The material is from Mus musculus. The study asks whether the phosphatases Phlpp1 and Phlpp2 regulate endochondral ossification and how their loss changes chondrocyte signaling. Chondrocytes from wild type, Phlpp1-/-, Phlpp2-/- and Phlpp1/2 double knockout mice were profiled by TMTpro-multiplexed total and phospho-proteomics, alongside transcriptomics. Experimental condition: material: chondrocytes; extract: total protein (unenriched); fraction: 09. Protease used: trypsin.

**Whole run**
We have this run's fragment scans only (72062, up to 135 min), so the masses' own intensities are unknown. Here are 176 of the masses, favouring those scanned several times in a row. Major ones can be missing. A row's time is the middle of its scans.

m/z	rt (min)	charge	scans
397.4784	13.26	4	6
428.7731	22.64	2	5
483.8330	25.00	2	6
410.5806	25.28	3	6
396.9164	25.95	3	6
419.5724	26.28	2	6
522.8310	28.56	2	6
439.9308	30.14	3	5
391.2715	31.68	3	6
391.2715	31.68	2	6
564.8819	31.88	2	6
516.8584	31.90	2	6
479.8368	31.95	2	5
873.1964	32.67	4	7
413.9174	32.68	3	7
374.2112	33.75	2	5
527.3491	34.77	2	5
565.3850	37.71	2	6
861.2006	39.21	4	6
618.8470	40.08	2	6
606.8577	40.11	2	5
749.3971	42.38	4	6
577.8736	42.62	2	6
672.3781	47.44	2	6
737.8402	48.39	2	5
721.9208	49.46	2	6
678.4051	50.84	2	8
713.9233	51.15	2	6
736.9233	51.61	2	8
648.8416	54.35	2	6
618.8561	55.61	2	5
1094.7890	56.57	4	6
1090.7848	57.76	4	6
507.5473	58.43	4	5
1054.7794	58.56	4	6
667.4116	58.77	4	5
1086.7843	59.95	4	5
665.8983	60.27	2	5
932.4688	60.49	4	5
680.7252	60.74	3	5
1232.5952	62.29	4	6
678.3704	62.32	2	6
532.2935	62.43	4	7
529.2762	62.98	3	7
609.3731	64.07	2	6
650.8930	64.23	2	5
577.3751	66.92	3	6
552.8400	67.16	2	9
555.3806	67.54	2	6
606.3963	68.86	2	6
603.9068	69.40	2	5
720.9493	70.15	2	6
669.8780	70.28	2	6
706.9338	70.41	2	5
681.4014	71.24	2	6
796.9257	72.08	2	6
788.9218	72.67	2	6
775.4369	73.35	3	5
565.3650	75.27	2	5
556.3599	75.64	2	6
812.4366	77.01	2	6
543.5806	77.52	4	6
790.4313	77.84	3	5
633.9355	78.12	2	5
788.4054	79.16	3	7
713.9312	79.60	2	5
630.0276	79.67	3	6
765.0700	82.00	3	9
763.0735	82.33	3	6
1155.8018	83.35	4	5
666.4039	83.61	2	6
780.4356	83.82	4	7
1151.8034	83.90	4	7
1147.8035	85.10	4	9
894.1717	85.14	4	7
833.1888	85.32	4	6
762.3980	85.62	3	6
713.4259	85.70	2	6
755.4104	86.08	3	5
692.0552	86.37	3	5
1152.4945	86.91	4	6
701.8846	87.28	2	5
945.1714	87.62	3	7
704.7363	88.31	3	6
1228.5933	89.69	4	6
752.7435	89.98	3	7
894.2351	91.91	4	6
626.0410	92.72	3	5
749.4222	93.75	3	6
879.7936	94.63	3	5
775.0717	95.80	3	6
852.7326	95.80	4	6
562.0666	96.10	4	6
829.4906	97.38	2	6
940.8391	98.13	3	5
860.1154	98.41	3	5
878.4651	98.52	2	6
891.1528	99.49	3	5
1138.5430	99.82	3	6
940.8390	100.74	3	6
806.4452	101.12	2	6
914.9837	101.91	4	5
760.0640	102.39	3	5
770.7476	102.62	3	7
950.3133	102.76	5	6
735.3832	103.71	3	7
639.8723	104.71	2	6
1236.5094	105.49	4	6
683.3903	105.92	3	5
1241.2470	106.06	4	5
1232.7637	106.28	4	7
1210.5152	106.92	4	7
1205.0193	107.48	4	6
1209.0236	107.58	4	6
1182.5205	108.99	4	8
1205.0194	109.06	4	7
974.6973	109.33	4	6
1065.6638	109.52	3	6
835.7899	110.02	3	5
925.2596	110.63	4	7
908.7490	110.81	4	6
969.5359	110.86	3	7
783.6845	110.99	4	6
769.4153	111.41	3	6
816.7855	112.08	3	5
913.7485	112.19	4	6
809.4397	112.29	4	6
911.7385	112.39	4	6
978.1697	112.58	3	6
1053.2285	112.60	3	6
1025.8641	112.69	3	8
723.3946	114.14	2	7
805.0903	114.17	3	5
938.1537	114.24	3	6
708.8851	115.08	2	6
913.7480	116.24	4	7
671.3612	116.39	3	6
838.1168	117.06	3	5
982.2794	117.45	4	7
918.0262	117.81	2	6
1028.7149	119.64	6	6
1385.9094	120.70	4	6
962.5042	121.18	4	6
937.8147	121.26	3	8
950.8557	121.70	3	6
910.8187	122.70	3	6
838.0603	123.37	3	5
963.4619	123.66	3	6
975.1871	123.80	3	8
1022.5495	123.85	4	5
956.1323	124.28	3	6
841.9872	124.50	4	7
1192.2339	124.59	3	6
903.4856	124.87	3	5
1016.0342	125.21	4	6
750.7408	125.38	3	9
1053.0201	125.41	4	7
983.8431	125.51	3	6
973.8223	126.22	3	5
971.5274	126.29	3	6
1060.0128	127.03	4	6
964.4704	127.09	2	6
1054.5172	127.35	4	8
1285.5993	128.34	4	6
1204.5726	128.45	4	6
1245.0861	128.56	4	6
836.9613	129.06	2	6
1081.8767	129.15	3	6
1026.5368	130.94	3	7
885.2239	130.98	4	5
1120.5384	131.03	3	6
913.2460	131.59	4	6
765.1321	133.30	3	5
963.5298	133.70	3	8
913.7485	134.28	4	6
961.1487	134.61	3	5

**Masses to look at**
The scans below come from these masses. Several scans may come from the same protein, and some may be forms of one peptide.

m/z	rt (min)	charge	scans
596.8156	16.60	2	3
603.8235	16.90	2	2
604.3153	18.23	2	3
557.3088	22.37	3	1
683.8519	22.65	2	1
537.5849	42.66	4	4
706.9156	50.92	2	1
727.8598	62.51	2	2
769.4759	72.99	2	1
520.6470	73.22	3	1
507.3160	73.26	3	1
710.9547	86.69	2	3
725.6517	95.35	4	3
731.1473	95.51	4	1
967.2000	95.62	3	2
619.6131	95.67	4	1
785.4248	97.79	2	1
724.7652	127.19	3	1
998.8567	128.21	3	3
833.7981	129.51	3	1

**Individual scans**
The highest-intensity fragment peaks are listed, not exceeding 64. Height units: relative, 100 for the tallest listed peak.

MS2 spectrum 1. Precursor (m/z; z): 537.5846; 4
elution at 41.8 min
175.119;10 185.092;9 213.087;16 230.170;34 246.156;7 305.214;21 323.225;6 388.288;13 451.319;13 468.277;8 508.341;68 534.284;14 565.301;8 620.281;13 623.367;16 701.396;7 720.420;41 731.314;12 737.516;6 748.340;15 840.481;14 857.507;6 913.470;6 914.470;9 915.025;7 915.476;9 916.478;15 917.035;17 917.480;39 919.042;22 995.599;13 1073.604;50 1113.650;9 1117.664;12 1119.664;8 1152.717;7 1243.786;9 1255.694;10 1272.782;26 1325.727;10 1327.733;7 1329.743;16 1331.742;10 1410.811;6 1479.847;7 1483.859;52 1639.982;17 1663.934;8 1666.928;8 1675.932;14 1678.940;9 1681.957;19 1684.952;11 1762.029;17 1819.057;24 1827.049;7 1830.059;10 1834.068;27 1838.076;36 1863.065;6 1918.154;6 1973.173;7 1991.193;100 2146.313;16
Peak identities:
451.319	y1 +K(tmtpro)
508.341	y2 +G
623.367	y3 +N(deam)
720.420	y4 +P
1152.717	y5 +K(tmtpro)
1410.811	y7 +EE
737.516	b1 +(tmtpro)-K(tmtpro)
995.599	b3 +EE
1639.982	b6 +K(tmtpro)PN(deam)
305.214	whole tag
Proposed peptide: (tmtpro)-K(tmtpro)EEK(tmtpro)PN(deam)GK(tmtpro) - very strong

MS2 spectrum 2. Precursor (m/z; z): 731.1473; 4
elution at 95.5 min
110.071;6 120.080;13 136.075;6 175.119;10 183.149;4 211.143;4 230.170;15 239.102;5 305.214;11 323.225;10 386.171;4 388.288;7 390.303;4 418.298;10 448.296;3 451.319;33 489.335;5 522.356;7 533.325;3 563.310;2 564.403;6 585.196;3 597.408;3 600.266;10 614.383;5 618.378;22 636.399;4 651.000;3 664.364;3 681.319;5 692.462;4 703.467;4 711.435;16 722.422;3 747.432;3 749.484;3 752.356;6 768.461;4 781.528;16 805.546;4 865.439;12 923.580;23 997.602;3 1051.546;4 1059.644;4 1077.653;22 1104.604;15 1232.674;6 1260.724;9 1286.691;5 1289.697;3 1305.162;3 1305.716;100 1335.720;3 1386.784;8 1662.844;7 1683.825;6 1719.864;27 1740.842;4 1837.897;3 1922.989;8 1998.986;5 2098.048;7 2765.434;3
Peak identities:
451.319	y1 +K(tmtpro)
614.383	y2 +Y
711.435	y3 +P
1998.986	y15
923.580	b3 +(tmtpro)-K(tmtpro)GE
1077.653	b5 +PG
1386.784	b8 +PPD
1683.825	b10 +C(cam)D(na)
1740.842	b11 +G
1837.897	b12 +P
2098.048	b14 +LF
1059.644	b5-H2O
120.080	immonium F
136.075	immonium Y
305.214	whole tag
Proposed peptide: (tmtpro)-K(tmtpro)GEPGPPDC(cam)DGPLFLPYK(tmtpro) + a sodium ion in place of a proton (+21.982 Da) (site open) - strong

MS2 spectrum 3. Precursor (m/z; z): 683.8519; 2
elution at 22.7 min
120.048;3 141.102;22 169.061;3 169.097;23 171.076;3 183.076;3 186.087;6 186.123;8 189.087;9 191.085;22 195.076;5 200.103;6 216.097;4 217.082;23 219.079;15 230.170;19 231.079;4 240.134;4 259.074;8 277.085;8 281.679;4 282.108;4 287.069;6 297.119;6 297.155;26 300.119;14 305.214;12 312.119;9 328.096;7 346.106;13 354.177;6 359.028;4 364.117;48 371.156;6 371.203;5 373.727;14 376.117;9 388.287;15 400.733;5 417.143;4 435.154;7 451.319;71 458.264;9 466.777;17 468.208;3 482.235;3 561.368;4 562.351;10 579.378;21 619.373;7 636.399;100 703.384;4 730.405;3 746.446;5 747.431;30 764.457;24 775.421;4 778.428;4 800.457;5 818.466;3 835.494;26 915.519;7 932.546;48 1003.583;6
Peak identities:
451.319	y1 +K(tmtpro)
579.378	y2 +Q
636.399	y3 +G
764.457	y4 +Q
835.494	y5 +A
932.546	y6 +P
466.777	y6^2
1003.583	y7 +A
217.082	b2 +SE
364.117	b3 +M(ox)
435.154	b4 +A
561.368	y2-H2O
562.351	y2-NH3
619.373	y3-NH3
746.446	y4-H2O
747.431	y4-NH3
818.466	y5-NH3
915.519	y6-NH3
458.264	y6-NH3^2
300.119	b3-CH4SO
346.106	b3-H2O
371.156	b4-CH4SO
417.143	b4-H2O
468.208	b5-CH4SO
189.087	a2
141.102	int(AP-CO)
169.097	int(AP)
186.087	int(QG)
191.085	int(M(ox)A-CO)
200.103	int(AQ)
219.079	int(M(ox)A)
240.134	int(APA)
259.074	int(EM(ox)-H2O)
277.085	int(EM(ox))
297.155	int(PAQ)
354.177	int(PAQG)
482.235	int(PAQGQ)
305.214	whole tag
Proposed peptide: SEM(ox)APAQGQK(tmtpro) - very strong

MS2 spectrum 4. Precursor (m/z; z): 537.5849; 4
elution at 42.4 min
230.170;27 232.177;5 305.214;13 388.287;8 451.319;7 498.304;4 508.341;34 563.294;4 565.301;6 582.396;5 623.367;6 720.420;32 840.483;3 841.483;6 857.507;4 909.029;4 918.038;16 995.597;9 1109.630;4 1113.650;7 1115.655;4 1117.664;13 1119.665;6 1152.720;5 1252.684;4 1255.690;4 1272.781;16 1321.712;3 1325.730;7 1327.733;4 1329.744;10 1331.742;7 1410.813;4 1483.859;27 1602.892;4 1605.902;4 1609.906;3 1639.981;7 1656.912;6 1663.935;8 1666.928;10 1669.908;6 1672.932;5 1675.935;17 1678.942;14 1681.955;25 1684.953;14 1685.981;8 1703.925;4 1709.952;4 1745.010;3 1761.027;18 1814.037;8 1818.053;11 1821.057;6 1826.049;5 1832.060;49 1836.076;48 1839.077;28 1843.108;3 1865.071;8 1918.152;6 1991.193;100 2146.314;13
Same precursor as scan 1. Shared peaks include that scan's b3, b6, y1, y2, y3, y4, y5 and y7.
Peak identities:
451.319	y1 +K(tmtpro)
508.341	y2 +G
623.367	y3 +N(deam)
720.420	y4 +P
1152.720	y5 +K(tmtpro)
1410.813	y7 +EE
995.597	b3 +(tmtpro)-K(tmtpro)EE
498.304	b3^2
1639.981	b6 +K(tmtpro)PN(deam)
305.214	whole tag
Proposed peptide: (tmtpro)-K(tmtpro)EEK(tmtpro)PN(deam)GK(tmtpro) - strong

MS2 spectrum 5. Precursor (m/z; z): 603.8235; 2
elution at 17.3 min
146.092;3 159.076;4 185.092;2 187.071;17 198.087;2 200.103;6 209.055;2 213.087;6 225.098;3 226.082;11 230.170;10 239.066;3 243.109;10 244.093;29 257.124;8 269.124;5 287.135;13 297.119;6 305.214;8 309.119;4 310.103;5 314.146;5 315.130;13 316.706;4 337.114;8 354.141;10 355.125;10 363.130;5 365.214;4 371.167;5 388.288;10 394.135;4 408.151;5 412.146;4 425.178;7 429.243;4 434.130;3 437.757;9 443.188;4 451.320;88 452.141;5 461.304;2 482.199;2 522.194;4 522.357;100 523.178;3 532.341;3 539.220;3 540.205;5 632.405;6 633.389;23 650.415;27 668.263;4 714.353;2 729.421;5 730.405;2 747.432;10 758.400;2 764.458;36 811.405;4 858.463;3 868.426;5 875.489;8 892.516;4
Peak identities:
451.320	y1 +K(tmtpro)
522.357	y2 +A
650.415	y3 +Q
764.458	y4 +N
892.516	y5 +Q
187.071	b2 +GE
244.093	b3 +G
315.130	b4 +A
443.188	b5 +Q
632.405	y3-H2O
633.389	y3-NH3
747.432	y4-NH3
875.489	y5-NH3
226.082	b3-H2O
297.119	b4-H2O
425.178	b5-H2O
539.220	b6-H2O
540.205	b6-NH3
668.263	b7-NH3
159.076	a2
287.135	a4
200.103	int(AQ)
243.109	int(QN)
257.124	int(GAQ)
314.146	int(AQN)
371.167	int(QNQ)
305.214	whole tag
Proposed peptide: GEGAQNQAK(tmtpro) - very strong

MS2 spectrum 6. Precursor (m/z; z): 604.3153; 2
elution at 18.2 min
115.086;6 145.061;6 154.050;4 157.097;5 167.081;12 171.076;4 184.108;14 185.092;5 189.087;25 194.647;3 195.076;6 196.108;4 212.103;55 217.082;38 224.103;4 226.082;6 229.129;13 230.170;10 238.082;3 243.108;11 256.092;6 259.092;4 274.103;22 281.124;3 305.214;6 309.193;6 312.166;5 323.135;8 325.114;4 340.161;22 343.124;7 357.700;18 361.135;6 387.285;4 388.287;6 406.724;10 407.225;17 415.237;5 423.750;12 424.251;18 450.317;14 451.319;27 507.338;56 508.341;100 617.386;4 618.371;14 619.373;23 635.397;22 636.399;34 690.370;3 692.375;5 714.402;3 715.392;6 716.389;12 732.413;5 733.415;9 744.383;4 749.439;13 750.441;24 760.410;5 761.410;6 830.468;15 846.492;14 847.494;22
Peak identities:
451.319	y1 +K(tmtpro)
508.341	y2 +G
636.399	y3 +Q
750.441	y4 +N
847.494	y5 +P
424.251	y5^2
217.082	b2 +SE
274.103	b3 +G
361.135	b4 +S
619.373	y3-NH3
733.415	y4-NH3
830.468	y5-NH3
256.092	b3-H2O
343.124	b4-H2O
189.087	a2
145.061	int(GS)
157.097	int(SP-CO)
167.081	int(SP-H2O)
184.108	int(PN-CO)
185.092	int(SP)
212.103	int(PN)
243.108	int(NQ)
340.161	int(PNQ)
305.214	whole tag
Proposed peptide: SEGSPNQGK(tmtpro) - very strong

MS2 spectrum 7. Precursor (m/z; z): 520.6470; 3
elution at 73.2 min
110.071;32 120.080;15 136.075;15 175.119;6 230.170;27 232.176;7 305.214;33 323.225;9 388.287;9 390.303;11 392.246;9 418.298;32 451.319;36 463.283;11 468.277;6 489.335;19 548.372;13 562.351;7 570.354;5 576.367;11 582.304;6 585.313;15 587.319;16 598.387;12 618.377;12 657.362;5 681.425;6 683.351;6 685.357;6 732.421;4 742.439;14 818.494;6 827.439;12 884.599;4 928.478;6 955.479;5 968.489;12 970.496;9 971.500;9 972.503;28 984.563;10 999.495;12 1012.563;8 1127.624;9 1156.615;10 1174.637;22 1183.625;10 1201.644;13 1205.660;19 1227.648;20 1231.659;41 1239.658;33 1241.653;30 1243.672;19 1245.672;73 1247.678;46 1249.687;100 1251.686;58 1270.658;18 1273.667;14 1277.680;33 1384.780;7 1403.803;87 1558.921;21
Peak identities: no assignments
Proposed peptide: unassigned

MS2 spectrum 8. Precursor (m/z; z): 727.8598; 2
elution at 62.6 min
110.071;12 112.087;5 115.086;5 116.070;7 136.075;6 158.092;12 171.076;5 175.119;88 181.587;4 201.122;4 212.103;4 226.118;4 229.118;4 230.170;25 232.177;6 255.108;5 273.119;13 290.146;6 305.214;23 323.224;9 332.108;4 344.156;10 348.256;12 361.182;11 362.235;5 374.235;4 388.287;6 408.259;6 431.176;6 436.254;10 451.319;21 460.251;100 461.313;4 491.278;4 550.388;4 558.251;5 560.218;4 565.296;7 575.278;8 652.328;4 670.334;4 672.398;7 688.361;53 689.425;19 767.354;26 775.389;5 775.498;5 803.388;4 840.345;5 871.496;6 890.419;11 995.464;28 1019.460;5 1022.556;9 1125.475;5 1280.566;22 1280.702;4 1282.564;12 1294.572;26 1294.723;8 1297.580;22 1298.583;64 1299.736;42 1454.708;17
Peak identities:
175.119	y1 +R
290.146	y2 +D
361.182	y3 +A
460.251	y4 +V
575.278	y5 +D
688.361	y6 +L
803.388	y7 +D
890.419	y8 +S
1019.460	y9 +E
436.254	b1 +(tmtpro)-M
565.296	b2 +E
652.328	b3 +S
767.354	b4 +D
995.464	b6 +LD
158.092	y1-NH3
273.119	y2-NH3
344.156	y3-NH3
558.251	y5-NH3
408.259	a1
1454.708	p
201.122	int(DL-CO)
229.118	int(DL)
332.108	int(ESD)
431.176	int(SDLD)
112.087	immonium R-NH3
305.214	whole tag
Proposed peptide: (tmtpro)-MESDLDVADR - very strong

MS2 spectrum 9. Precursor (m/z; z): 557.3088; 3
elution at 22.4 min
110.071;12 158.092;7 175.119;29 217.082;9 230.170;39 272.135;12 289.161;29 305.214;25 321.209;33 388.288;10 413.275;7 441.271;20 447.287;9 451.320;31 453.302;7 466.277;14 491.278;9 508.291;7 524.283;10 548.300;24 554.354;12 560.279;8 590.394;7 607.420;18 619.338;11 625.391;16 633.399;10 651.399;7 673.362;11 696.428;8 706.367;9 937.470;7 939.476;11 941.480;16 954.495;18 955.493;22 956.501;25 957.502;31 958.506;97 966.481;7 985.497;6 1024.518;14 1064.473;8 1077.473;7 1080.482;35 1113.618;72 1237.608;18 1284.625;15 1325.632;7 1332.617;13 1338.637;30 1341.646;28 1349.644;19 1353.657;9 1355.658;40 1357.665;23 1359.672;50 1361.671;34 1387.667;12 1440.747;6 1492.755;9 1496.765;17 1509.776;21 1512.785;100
Peak identities:
451.320	y1 +K(tmtpro)
607.420	y2 +R
491.278	b2 +(tmtpro)-GE
548.300	b3 +G
619.338	b4 +A
706.367	b5 +S
590.394	y2-NH3
305.214	whole tag
Proposed peptide: (tmtpro)-GEGASNQN(deam)RK(tmtpro) - moderate; alternatively (tmtpro)-GEGASN(deam)QNRK(tmtpro) - very weak

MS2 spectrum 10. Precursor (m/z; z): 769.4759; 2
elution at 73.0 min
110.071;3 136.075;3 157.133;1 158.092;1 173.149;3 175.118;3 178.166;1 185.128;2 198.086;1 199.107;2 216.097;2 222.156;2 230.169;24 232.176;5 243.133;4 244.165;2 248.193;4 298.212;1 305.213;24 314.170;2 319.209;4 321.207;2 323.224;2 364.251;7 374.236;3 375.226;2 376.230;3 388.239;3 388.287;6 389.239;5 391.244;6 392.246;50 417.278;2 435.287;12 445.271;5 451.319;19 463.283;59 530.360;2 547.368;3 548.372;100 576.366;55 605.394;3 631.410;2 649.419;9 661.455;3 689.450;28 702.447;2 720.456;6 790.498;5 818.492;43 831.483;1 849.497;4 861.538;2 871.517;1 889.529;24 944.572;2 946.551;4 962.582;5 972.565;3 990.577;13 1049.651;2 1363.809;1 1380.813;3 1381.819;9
Peak identities:
451.319	y1 +K(tmtpro)
548.372	y2 +P
649.419	y3 +T
720.456	y4 +A
849.497	y5 +E
962.582	y6 +L
392.246	b1 +(tmtpro)-S
463.283	b2 +A
576.366	b3 +I
689.450	b4 +L
818.492	b5 +E
889.529	b6 +A
990.577	b7 +T
530.360	y2-H2O
631.410	y3-H2O
702.447	y4-H2O
831.483	y5-H2O
944.572	y6-H2O
445.271	b2-H2O
871.517	b6-H2O
972.565	b7-H2O
364.251	a1
435.287	a2
661.455	a4
790.498	a5
861.538	a6
157.133	int(AI-CO)
185.128	int(AI)
199.107	int(TP)
243.133	int(LE)
298.212	int(AIL)
314.170	int(LEA)
305.213	whole tag
Proposed peptide: (tmtpro)-SAILEATPK(tmtpro) - very strong

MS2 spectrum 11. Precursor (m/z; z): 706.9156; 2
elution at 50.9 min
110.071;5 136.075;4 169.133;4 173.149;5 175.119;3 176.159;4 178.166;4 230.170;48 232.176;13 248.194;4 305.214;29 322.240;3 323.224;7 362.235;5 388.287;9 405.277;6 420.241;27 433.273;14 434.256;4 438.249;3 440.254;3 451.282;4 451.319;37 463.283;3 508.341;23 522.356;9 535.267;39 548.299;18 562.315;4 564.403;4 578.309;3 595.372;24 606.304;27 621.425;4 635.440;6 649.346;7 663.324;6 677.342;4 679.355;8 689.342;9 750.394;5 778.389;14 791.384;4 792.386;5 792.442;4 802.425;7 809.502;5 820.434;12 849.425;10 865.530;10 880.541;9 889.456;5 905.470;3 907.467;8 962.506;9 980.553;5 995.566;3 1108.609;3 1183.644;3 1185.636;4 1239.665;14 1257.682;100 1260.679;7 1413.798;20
Peak identities:
451.319	y1 +K(tmtpro)
522.356	y2 +A
635.440	y3 +L
865.530	y5 +TE
980.553	y6 +N(deam)
433.273	b1 +(tmtpro)-Q
548.299	b2 +N(deam)
649.346	b3 +T
778.389	b4 +E
962.506	b6 +LA
405.277	a1
750.394	a4
305.214	whole tag
Proposed peptide: (tmtpro)-QN(deam)TELAK(tmtpro) - very strong

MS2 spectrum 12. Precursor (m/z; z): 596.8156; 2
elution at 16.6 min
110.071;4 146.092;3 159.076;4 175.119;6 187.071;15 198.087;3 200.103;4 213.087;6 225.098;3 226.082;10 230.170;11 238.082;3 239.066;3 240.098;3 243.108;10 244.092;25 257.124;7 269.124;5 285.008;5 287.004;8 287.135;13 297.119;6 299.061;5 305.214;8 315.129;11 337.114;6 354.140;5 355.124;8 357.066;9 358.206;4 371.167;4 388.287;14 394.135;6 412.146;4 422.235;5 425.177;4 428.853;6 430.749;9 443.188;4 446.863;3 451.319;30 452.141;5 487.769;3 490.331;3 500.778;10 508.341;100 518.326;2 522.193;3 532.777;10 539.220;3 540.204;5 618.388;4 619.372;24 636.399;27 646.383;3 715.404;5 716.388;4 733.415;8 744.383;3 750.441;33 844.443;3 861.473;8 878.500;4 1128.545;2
Peak identities:
451.319	y1 +K(tmtpro)
508.341	y2 +G
636.399	y3 +Q
750.441	y4 +N
878.500	y5 +Q
187.071	b2 +GE
244.092	b3 +G
315.129	b4 +A
443.188	b5 +Q
490.331	y2-H2O
618.388	y3-H2O
619.372	y3-NH3
733.415	y4-NH3
861.473	y5-NH3
226.082	b3-H2O
297.119	b4-H2O
425.177	b5-H2O
539.220	b6-H2O
540.204	b6-NH3
159.076	a2
287.135	a4
200.103	int(AQ)
243.108	int(QN)
257.124	int(GAQ)
371.167	int(QNQ)
305.214	whole tag
Proposed peptide: GEGAQNQGK(tmtpro) - very strong

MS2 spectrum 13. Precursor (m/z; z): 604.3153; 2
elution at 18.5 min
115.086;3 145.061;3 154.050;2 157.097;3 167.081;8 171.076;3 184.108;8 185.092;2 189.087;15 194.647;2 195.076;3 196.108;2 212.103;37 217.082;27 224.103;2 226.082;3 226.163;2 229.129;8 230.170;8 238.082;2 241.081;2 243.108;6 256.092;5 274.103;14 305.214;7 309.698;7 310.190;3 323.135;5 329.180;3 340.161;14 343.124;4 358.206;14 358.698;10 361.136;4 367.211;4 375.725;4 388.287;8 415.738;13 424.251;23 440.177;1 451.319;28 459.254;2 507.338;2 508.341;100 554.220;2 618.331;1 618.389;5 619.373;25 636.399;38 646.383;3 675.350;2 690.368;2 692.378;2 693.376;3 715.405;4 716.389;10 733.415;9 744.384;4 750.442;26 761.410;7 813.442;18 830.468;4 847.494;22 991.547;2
Same precursor as scan 6 and at about the same time. Shared peaks include that scan's b3, b4, y1, y2, y3, y4, y5 and y5^2.
Peak identities:
451.319	y1 +K(tmtpro)
508.341	y2 +G
636.399	y3 +Q
750.442	y4 +N
375.725	y4^2
847.494	y5 +P
424.251	y5^2
991.547	y7 +GS
217.082	b2 +SE
274.103	b3 +G
361.136	b4 +S
618.389	y3-H2O
619.373	y3-NH3
733.415	y4-NH3
367.211	y4-NH3^2
830.468	y5-NH3
415.738	y5-NH3^2
459.254	y6-NH3^2
256.092	b3-H2O
343.124	b4-H2O
440.177	b5-H2O
554.220	b6-H2O
189.087	a2
145.061	int(GS)
157.097	int(SP-CO)
167.081	int(SP-H2O)
184.108	int(PN-CO)
185.092	int(SP)
212.103	int(PN)
243.108	int(NQ)
340.161	int(PNQ)
305.214	whole tag
Proposed peptide: SEGSPNQGK(tmtpro) - very strong

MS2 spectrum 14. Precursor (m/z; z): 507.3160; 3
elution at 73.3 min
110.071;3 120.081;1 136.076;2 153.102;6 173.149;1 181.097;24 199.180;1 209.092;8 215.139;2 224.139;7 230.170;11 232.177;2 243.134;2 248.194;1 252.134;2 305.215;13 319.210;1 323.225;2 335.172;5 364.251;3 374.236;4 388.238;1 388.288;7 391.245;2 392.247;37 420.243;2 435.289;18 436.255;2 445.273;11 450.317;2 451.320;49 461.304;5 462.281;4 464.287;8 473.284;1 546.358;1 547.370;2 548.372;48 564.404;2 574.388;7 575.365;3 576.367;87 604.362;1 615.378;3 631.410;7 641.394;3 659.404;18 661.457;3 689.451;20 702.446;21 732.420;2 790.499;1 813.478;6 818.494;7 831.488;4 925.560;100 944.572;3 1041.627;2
Against scan 10, the neutral mass is about 18.01 Da lighter. Recurring here: scan 10's b1, b3, b4, b5, y1 and y2. Moved by the same mass: that scan's y3 to 631.410, y4 to 702.446, y5 to 831.488, y6 to 944.572.
Peak identities:
451.320	y1 +K(tmtpro)
548.372	y2 +P
631.410	y3 +T(-h2o)
702.446	y4 +A
831.488	y5 +E
944.572	y6 +L
392.247	b1 +(tmtpro)-S
576.367	b3 +AI
689.451	b4 +L
818.494	b5 +E
813.478	y5-H2O
445.273	b2-H2O
364.251	a1
435.289	a2
661.457	a4
790.499	a5
153.102	int(T(-h2o)P-CO)
181.097	int(T(-h2o)P)
215.139	int(LE-CO)
243.134	int(LE)
252.134	int(AT(-h2o)P)
305.215	whole tag
Proposed peptide: (tmtpro)-SAILEAT(-h2o)PK(tmtpro) - strong

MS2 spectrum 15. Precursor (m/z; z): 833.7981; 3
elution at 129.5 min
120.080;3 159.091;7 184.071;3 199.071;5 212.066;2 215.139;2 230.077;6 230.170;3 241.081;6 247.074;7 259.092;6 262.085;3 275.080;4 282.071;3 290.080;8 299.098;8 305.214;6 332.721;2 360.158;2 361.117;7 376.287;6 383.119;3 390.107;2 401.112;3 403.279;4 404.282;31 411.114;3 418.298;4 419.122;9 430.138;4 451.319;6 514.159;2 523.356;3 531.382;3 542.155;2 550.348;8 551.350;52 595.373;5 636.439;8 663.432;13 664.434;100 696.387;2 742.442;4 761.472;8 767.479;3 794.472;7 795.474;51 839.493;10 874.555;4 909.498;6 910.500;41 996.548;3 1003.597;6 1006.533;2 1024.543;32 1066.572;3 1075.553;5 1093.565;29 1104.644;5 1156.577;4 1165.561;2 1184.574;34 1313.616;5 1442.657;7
Peak identities:
451.319	y1 +K(tmtpro)
595.373	y3 +GS
742.442	y4 +F
839.493	y5 +P
418.298	b1 +(tmtpro)-L
531.382	b2 +L
761.472	b4 +TE
874.555	b5 +L
1003.597	b6 +E
1104.644	b7 +T
120.080	immonium F
159.091	immonium W
305.214	whole tag
Proposed peptide: (tmtpro)-LLTELETPSWWPFGSK(tmtpro) - strong

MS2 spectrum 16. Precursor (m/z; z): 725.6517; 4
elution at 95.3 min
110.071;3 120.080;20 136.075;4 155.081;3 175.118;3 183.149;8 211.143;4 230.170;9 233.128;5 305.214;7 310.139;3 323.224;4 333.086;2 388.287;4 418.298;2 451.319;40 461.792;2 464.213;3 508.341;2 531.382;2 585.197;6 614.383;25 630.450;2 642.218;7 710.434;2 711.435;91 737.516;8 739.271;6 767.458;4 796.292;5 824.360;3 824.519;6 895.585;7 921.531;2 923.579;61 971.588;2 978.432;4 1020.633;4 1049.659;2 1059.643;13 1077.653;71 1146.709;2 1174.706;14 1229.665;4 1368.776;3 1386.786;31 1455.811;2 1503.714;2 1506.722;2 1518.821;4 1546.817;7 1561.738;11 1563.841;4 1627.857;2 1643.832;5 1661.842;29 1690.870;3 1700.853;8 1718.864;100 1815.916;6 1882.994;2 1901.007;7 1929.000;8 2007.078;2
Relative to scan 2, this peptide measures about 21.98 Da lighter. Recurring here: that scan's b3, b5, b8, y1, y2 and y3. Shifted by that mass: scan 2's b10 to 1661.842, b11 to 1718.864, b12 to 1815.916.
Peak identities:
451.319	y1 +K(tmtpro)
614.383	y2 +Y
711.435	y3 +P
824.519	y4 +L
971.588	y5 +F
737.516	b1 +(tmtpro)-K(tmtpro)
923.579	b3 +GE
1020.633	b4 +P
1077.653	b5 +G
1174.706	b6 +P
1386.786	b8 +PD
1546.817	b9 +C(cam)
1661.842	b10 +D
1718.864	b11 +G
1815.916	b12 +P
1929.000	b13 +L
1059.643	b5-H2O
1368.776	b8-H2O
1643.832	b10-H2O
1700.853	b11-H2O
895.585	a3
1049.659	a5
1146.709	a6
1518.821	a9
1690.870	a11
1901.007	a13
155.081	int(PG)
183.149	int(PL-CO)
211.143	int(PL)
310.139	int(PPD)
333.086	int(C(cam)DG)
464.213	int(PGPPD)
585.197	int(PPDC(cam)D)
642.218	int(PPDC(cam)DG)
120.080	immonium F
136.075	immonium Y
305.214	whole tag
Proposed peptide: (tmtpro)-K(tmtpro)GEPGPPDC(cam)DGPLFLPYK(tmtpro) - very strong

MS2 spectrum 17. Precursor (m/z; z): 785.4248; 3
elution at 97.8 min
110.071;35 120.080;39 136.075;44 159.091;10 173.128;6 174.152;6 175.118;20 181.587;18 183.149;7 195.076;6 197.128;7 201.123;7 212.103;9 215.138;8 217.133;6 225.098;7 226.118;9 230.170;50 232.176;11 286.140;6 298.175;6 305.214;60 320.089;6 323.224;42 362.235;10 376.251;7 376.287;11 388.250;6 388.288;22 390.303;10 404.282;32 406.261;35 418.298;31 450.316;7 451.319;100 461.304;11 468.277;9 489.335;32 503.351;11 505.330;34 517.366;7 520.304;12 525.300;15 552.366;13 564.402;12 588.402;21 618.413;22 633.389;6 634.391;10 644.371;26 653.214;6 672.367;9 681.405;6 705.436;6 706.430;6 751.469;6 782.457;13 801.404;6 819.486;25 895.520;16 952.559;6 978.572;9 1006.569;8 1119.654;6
Peak identities: no assignments
Proposed peptide: no confident match

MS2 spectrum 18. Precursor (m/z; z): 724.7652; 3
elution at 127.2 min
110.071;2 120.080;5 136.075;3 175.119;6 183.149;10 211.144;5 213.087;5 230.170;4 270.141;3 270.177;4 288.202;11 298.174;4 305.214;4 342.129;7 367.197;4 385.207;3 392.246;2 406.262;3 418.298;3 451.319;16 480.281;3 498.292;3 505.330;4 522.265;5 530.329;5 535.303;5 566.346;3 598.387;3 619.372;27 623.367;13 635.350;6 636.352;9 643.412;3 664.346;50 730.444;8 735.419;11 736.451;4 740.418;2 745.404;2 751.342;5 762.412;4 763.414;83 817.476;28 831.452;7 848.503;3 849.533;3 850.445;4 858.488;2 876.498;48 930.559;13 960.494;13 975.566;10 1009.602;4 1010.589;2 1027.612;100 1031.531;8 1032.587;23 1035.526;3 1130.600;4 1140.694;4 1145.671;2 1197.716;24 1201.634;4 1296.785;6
Peak identities:
175.119	y1 +R
288.202	y2 +I
530.329	y4 +IE
643.412	y5 +I
730.444	y6 +S
817.476	y7 +S
930.559	y8 +L
1027.612	y9 +P
1140.694	y10 +L
1197.716	y11 +G
1296.785	y12 +V
406.262	b1 +(tmtpro)-T
535.303	b2 +E
664.346	b3 +E
763.414	b4 +V
876.498	b5 +L
975.566	b6 +V
1032.587	b7 +G
1145.671	b8 +L
1009.602	y9-H2O
1010.589	y9-NH3
745.404	b4-H2O
858.488	b5-H2O
636.352	a3
735.419	a4
848.503	a5
183.149	int(LP-CO)
211.144	int(LP)
298.174	int(PLS)
385.207	int(PLSS)
498.292	int(PLSSI)
305.214	whole tag
Proposed peptide: (tmtpro)-TEEVLVGLPLSSIIEIR - very strong
Looks chimeric with: (tmtpro)-SINPDEAVAYGAAVQAAILIGDK(tmtpro)/4 at m/z 724.41, with y1 451.319, b2 505.330, y2 566.346, b3 619.372, y3 623.367, y4 736.451, b5 831.452, y5 849.533, b6 960.494, b7 1031.531, b8 1130.600, b9 1201.634

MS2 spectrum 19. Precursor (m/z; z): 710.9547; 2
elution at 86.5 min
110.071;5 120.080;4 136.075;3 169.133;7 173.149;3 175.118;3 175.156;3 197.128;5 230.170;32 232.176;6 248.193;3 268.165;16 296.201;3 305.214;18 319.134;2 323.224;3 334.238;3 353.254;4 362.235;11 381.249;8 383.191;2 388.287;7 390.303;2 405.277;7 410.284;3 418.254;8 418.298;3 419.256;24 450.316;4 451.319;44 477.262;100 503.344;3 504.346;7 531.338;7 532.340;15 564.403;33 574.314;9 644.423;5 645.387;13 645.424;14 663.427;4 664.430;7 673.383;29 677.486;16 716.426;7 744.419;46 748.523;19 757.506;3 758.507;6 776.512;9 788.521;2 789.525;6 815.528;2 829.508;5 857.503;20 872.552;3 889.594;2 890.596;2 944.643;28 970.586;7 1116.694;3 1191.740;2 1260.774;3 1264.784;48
Peak identities:
451.319	y1 +K(tmtpro)
564.403	y2 +L
677.486	y3 +I
748.523	y4 +A
944.643	y6 +PV
362.235	b1 +(tmtpro)-G
477.262	b2 +D
574.314	b3 +P
673.383	b4 +V
744.419	b5 +A
857.503	b6 +I
970.586	b7 +L
334.238	a1
645.387	a4
716.426	a5
829.508	a6
169.133	int(PV-CO)
197.128	int(PV)
268.165	int(PVA)
381.249	int(PVAI)
383.191	int(DPVA)
305.214	whole tag
Proposed peptide: (tmtpro)-GDPVAILK(tmtpro) - very strong
Looks chimeric with: (tmtpro)-NIILGGVK(tmtpro)/2 at m/z 711.47, with b2 532.340, b3 645.424, y4 664.430, b4 758.507, b5 815.528, b6 872.552, y6 890.596

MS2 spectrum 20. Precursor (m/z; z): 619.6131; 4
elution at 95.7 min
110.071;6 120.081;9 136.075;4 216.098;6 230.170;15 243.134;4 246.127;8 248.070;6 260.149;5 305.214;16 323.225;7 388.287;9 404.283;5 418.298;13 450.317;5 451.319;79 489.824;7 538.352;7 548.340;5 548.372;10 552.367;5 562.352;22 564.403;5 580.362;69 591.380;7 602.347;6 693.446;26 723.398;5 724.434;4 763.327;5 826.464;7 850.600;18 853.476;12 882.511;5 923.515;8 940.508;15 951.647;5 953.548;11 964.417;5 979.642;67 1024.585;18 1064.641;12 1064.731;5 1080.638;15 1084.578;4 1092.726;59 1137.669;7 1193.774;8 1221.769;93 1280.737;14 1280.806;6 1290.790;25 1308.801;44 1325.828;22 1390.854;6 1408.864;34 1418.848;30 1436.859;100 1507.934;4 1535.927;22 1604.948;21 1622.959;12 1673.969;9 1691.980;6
Peak identities:
451.319	y1 +K(tmtpro)
580.362	y2 +E
693.446	y3 +L
853.476	y4 +C(cam)
940.508	y5 +S
418.298	b1 +(tmtpro)-L
850.600	b2 +K(tmtpro)
979.642	b3 +E
1092.726	b4 +L
1221.769	b5 +E
1308.801	b6 +S
1436.859	b7 +Q
1535.927	b8 +V
1622.959	b9 +S
562.352	y2-H2O
538.352	b4-NH3^2
1290.790	b6-H2O
1418.848	b7-H2O
1604.948	b9-H2O
951.647	a3
1064.731	a4
1193.774	a5
1280.806	a6
1408.864	a7
1507.934	a8
216.098	int(SQ)
243.134	int(EL)
248.070	int(SC(cam))
305.214	whole tag
Proposed peptide: (tmtpro)-LK(tmtpro)ELESQVSC(cam)LEK(tmtpro) - very strong

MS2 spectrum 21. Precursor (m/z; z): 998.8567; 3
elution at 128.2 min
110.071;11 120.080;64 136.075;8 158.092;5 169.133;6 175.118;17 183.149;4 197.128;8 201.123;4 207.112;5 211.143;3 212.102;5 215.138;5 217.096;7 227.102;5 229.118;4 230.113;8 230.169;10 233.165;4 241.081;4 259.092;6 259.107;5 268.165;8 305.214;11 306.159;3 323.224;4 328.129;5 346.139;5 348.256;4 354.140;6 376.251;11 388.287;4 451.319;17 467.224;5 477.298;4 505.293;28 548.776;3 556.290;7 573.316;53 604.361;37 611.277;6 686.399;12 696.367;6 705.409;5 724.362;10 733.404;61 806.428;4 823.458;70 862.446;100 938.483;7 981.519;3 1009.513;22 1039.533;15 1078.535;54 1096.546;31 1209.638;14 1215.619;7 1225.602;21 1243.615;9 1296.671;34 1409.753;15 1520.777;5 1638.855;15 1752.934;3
Peak identities:
175.118	y1 +R
306.159	y2 +M
573.316	y5 +PVA
686.399	y6 +L
823.458	y7 +H
938.483	y8 +D
1039.533	y9 +T
1209.638	y11 +GL
1296.671	y12 +S
1409.753	y13 +L
1638.855	y15 +TQ
376.251	b1 +(tmtpro)-A
505.293	b2 +E
604.361	b3 +V
733.404	b4 +E
862.446	b5 +E
1009.513	b6 +F
1096.546	b7 +S
1243.615	b8 +F
158.092	y1-NH3
556.290	y5-NH3
806.428	y7-NH3
1520.777	y14-NH3
1078.535	b7-H2O
1225.602	b8-H2O
348.256	a1
477.298	a2
705.409	a4
981.519	a6
1215.619	a8
169.133	int(PV-CO)
183.149	int(LP-CO)
197.128	int(PV)
201.123	int(LS)
211.143	int(LP)
212.102	int(TQ-H2O)
215.138	int(IT)
229.118	int(EV)
230.113	int(TQ)
241.081	int(EE-H2O)
259.092	int(EE)
268.165	int(PVA)
354.140	int(TDH)
467.224	int(LTDH)
110.071	immonium H
120.080	immonium F
305.214	whole tag
Proposed peptide: (tmtpro)-AEVEEFSFITQLSGLTDHLPVAMR - very strong

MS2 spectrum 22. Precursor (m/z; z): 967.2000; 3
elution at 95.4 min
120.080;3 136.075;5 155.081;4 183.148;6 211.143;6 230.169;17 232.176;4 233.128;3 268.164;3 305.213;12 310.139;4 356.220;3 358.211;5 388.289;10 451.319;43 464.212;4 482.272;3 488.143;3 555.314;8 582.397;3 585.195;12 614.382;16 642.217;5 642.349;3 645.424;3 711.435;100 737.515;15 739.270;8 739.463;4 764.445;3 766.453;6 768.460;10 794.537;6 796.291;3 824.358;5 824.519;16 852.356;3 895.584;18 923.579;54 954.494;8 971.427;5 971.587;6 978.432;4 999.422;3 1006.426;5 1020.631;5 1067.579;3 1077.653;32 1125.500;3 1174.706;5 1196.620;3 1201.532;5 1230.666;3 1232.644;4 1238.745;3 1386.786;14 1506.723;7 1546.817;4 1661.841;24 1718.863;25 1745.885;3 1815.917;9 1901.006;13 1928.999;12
The same neutral mass as scan 16, at another charge and at about the same time. Recurring here: that scan's b11, b12, b13, y1, y2, y3, y4 and y5.
Peak identities:
451.319	y1 +K(tmtpro)
614.382	y2 +Y
711.435	y3 +P
356.220	y3^2
824.519	y4 +L
971.587	y5 +F
1238.745	y8 +GPL
737.515	b1 +(tmtpro)-K(tmtpro)
794.537	b2 +G
923.579	b3 +E
1020.631	b4 +P
1077.653	b5 +G
1174.706	b6 +P
1386.786	b8 +PD
1546.817	b9 +C(cam)
1661.841	b10 +D
1718.863	b11 +G
1815.917	b12 +P
1928.999	b13 +L
895.584	a3
1901.006	a13
155.081	int(PG)
183.148	int(PL-CO)
211.143	int(PL)
268.164	int(GPL)
310.139	int(PPD)
358.211	int(PLF)
464.212	int(PGPPD)
488.143	int(PDC(cam)D)
585.195	int(PPDC(cam)D)
642.217	int(PPDC(cam)DG)
120.080	immonium F
136.075	immonium Y
305.213	whole tag
Proposed peptide: (tmtpro)-K(tmtpro)GEPGPPDC(cam)DGPLFLPYK(tmtpro) - very strong

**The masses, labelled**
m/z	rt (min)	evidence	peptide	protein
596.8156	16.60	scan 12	GEGAQNQGK(tmtpro)	Rrbp1
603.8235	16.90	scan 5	GEGAQNQAK(tmtpro)	Rrbp1
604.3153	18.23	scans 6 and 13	SEGSPNQGK(tmtpro)	Rrbp1
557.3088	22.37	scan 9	(tmtpro)-GEGASNQN(deam)RK(tmtpro) (site uncertain)	Rrbp1
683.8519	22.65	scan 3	SEM(ox)APAQGQK(tmtpro)	Rrbp1
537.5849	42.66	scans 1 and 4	(tmtpro)-K(tmtpro)EEK(tmtpro)PN(deam)GK(tmtpro)	Rrbp1
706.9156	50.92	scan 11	(tmtpro)-QN(deam)TELAK(tmtpro)	Rrbp1
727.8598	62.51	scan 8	(tmtpro)-MESDLDVADR	Snap47
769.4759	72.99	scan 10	(tmtpro)-SAILEATPK(tmtpro)	Rrbp1
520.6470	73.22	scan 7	no label	-
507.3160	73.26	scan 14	(tmtpro)-SAILEAT(-h2o)PK(tmtpro)	Rrbp1
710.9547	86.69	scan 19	(tmtpro)-GDPVAILK(tmtpro)	Rrbp1
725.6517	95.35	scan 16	(tmtpro)-K(tmtpro)GEPGPPDC(cam)DGPLFLPYK(tmtpro)	Rrbp1
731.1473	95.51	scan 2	(tmtpro)-K(tmtpro)GEPGPPDC(cam)DGPLFLPYK(tmtpro), carrying a sodium ion in place of a proton (+21.982 Da) at an undetermined site	Rrbp1
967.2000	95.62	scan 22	(tmtpro)-K(tmtpro)GEPGPPDC(cam)DGPLFLPYK(tmtpro)	Rrbp1
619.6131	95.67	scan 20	(tmtpro)-LK(tmtpro)ELESQVSC(cam)LEK(tmtpro)	Rrbp1
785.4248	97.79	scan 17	no label	-
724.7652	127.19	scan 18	(tmtpro)-TEEVLVGLPLSSIIEIR	Snap47
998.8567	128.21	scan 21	(tmtpro)-AEVEEFSFITQLSGLTDHLPVAMR	Smpd3
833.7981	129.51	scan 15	(tmtpro)-LLTELETPSWWPFGSK(tmtpro)	Snap47

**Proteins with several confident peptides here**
- Scans 1, 2, 3, 4, 5, 6, 9, 10, 11, 12, 13, 14, 16, 19, 20 and 22: 11 peptides of Ribosome-binding protein 1 (Rrbp1, Q99PL5). These scans cover residues 75-82, 167-175, 211-219, 221-229, 733-742, 763-771, 803-812, 837-854, 895-902, 1023-1029 and 1189-1201 of its 1605 residues.
- Scans 8, 15 and 18: 3 peptides of Synaptosomal-associated protein 47 (Snap47, Q8R570). These scans cover residues 41-57 and 157-182 of its 413 residues.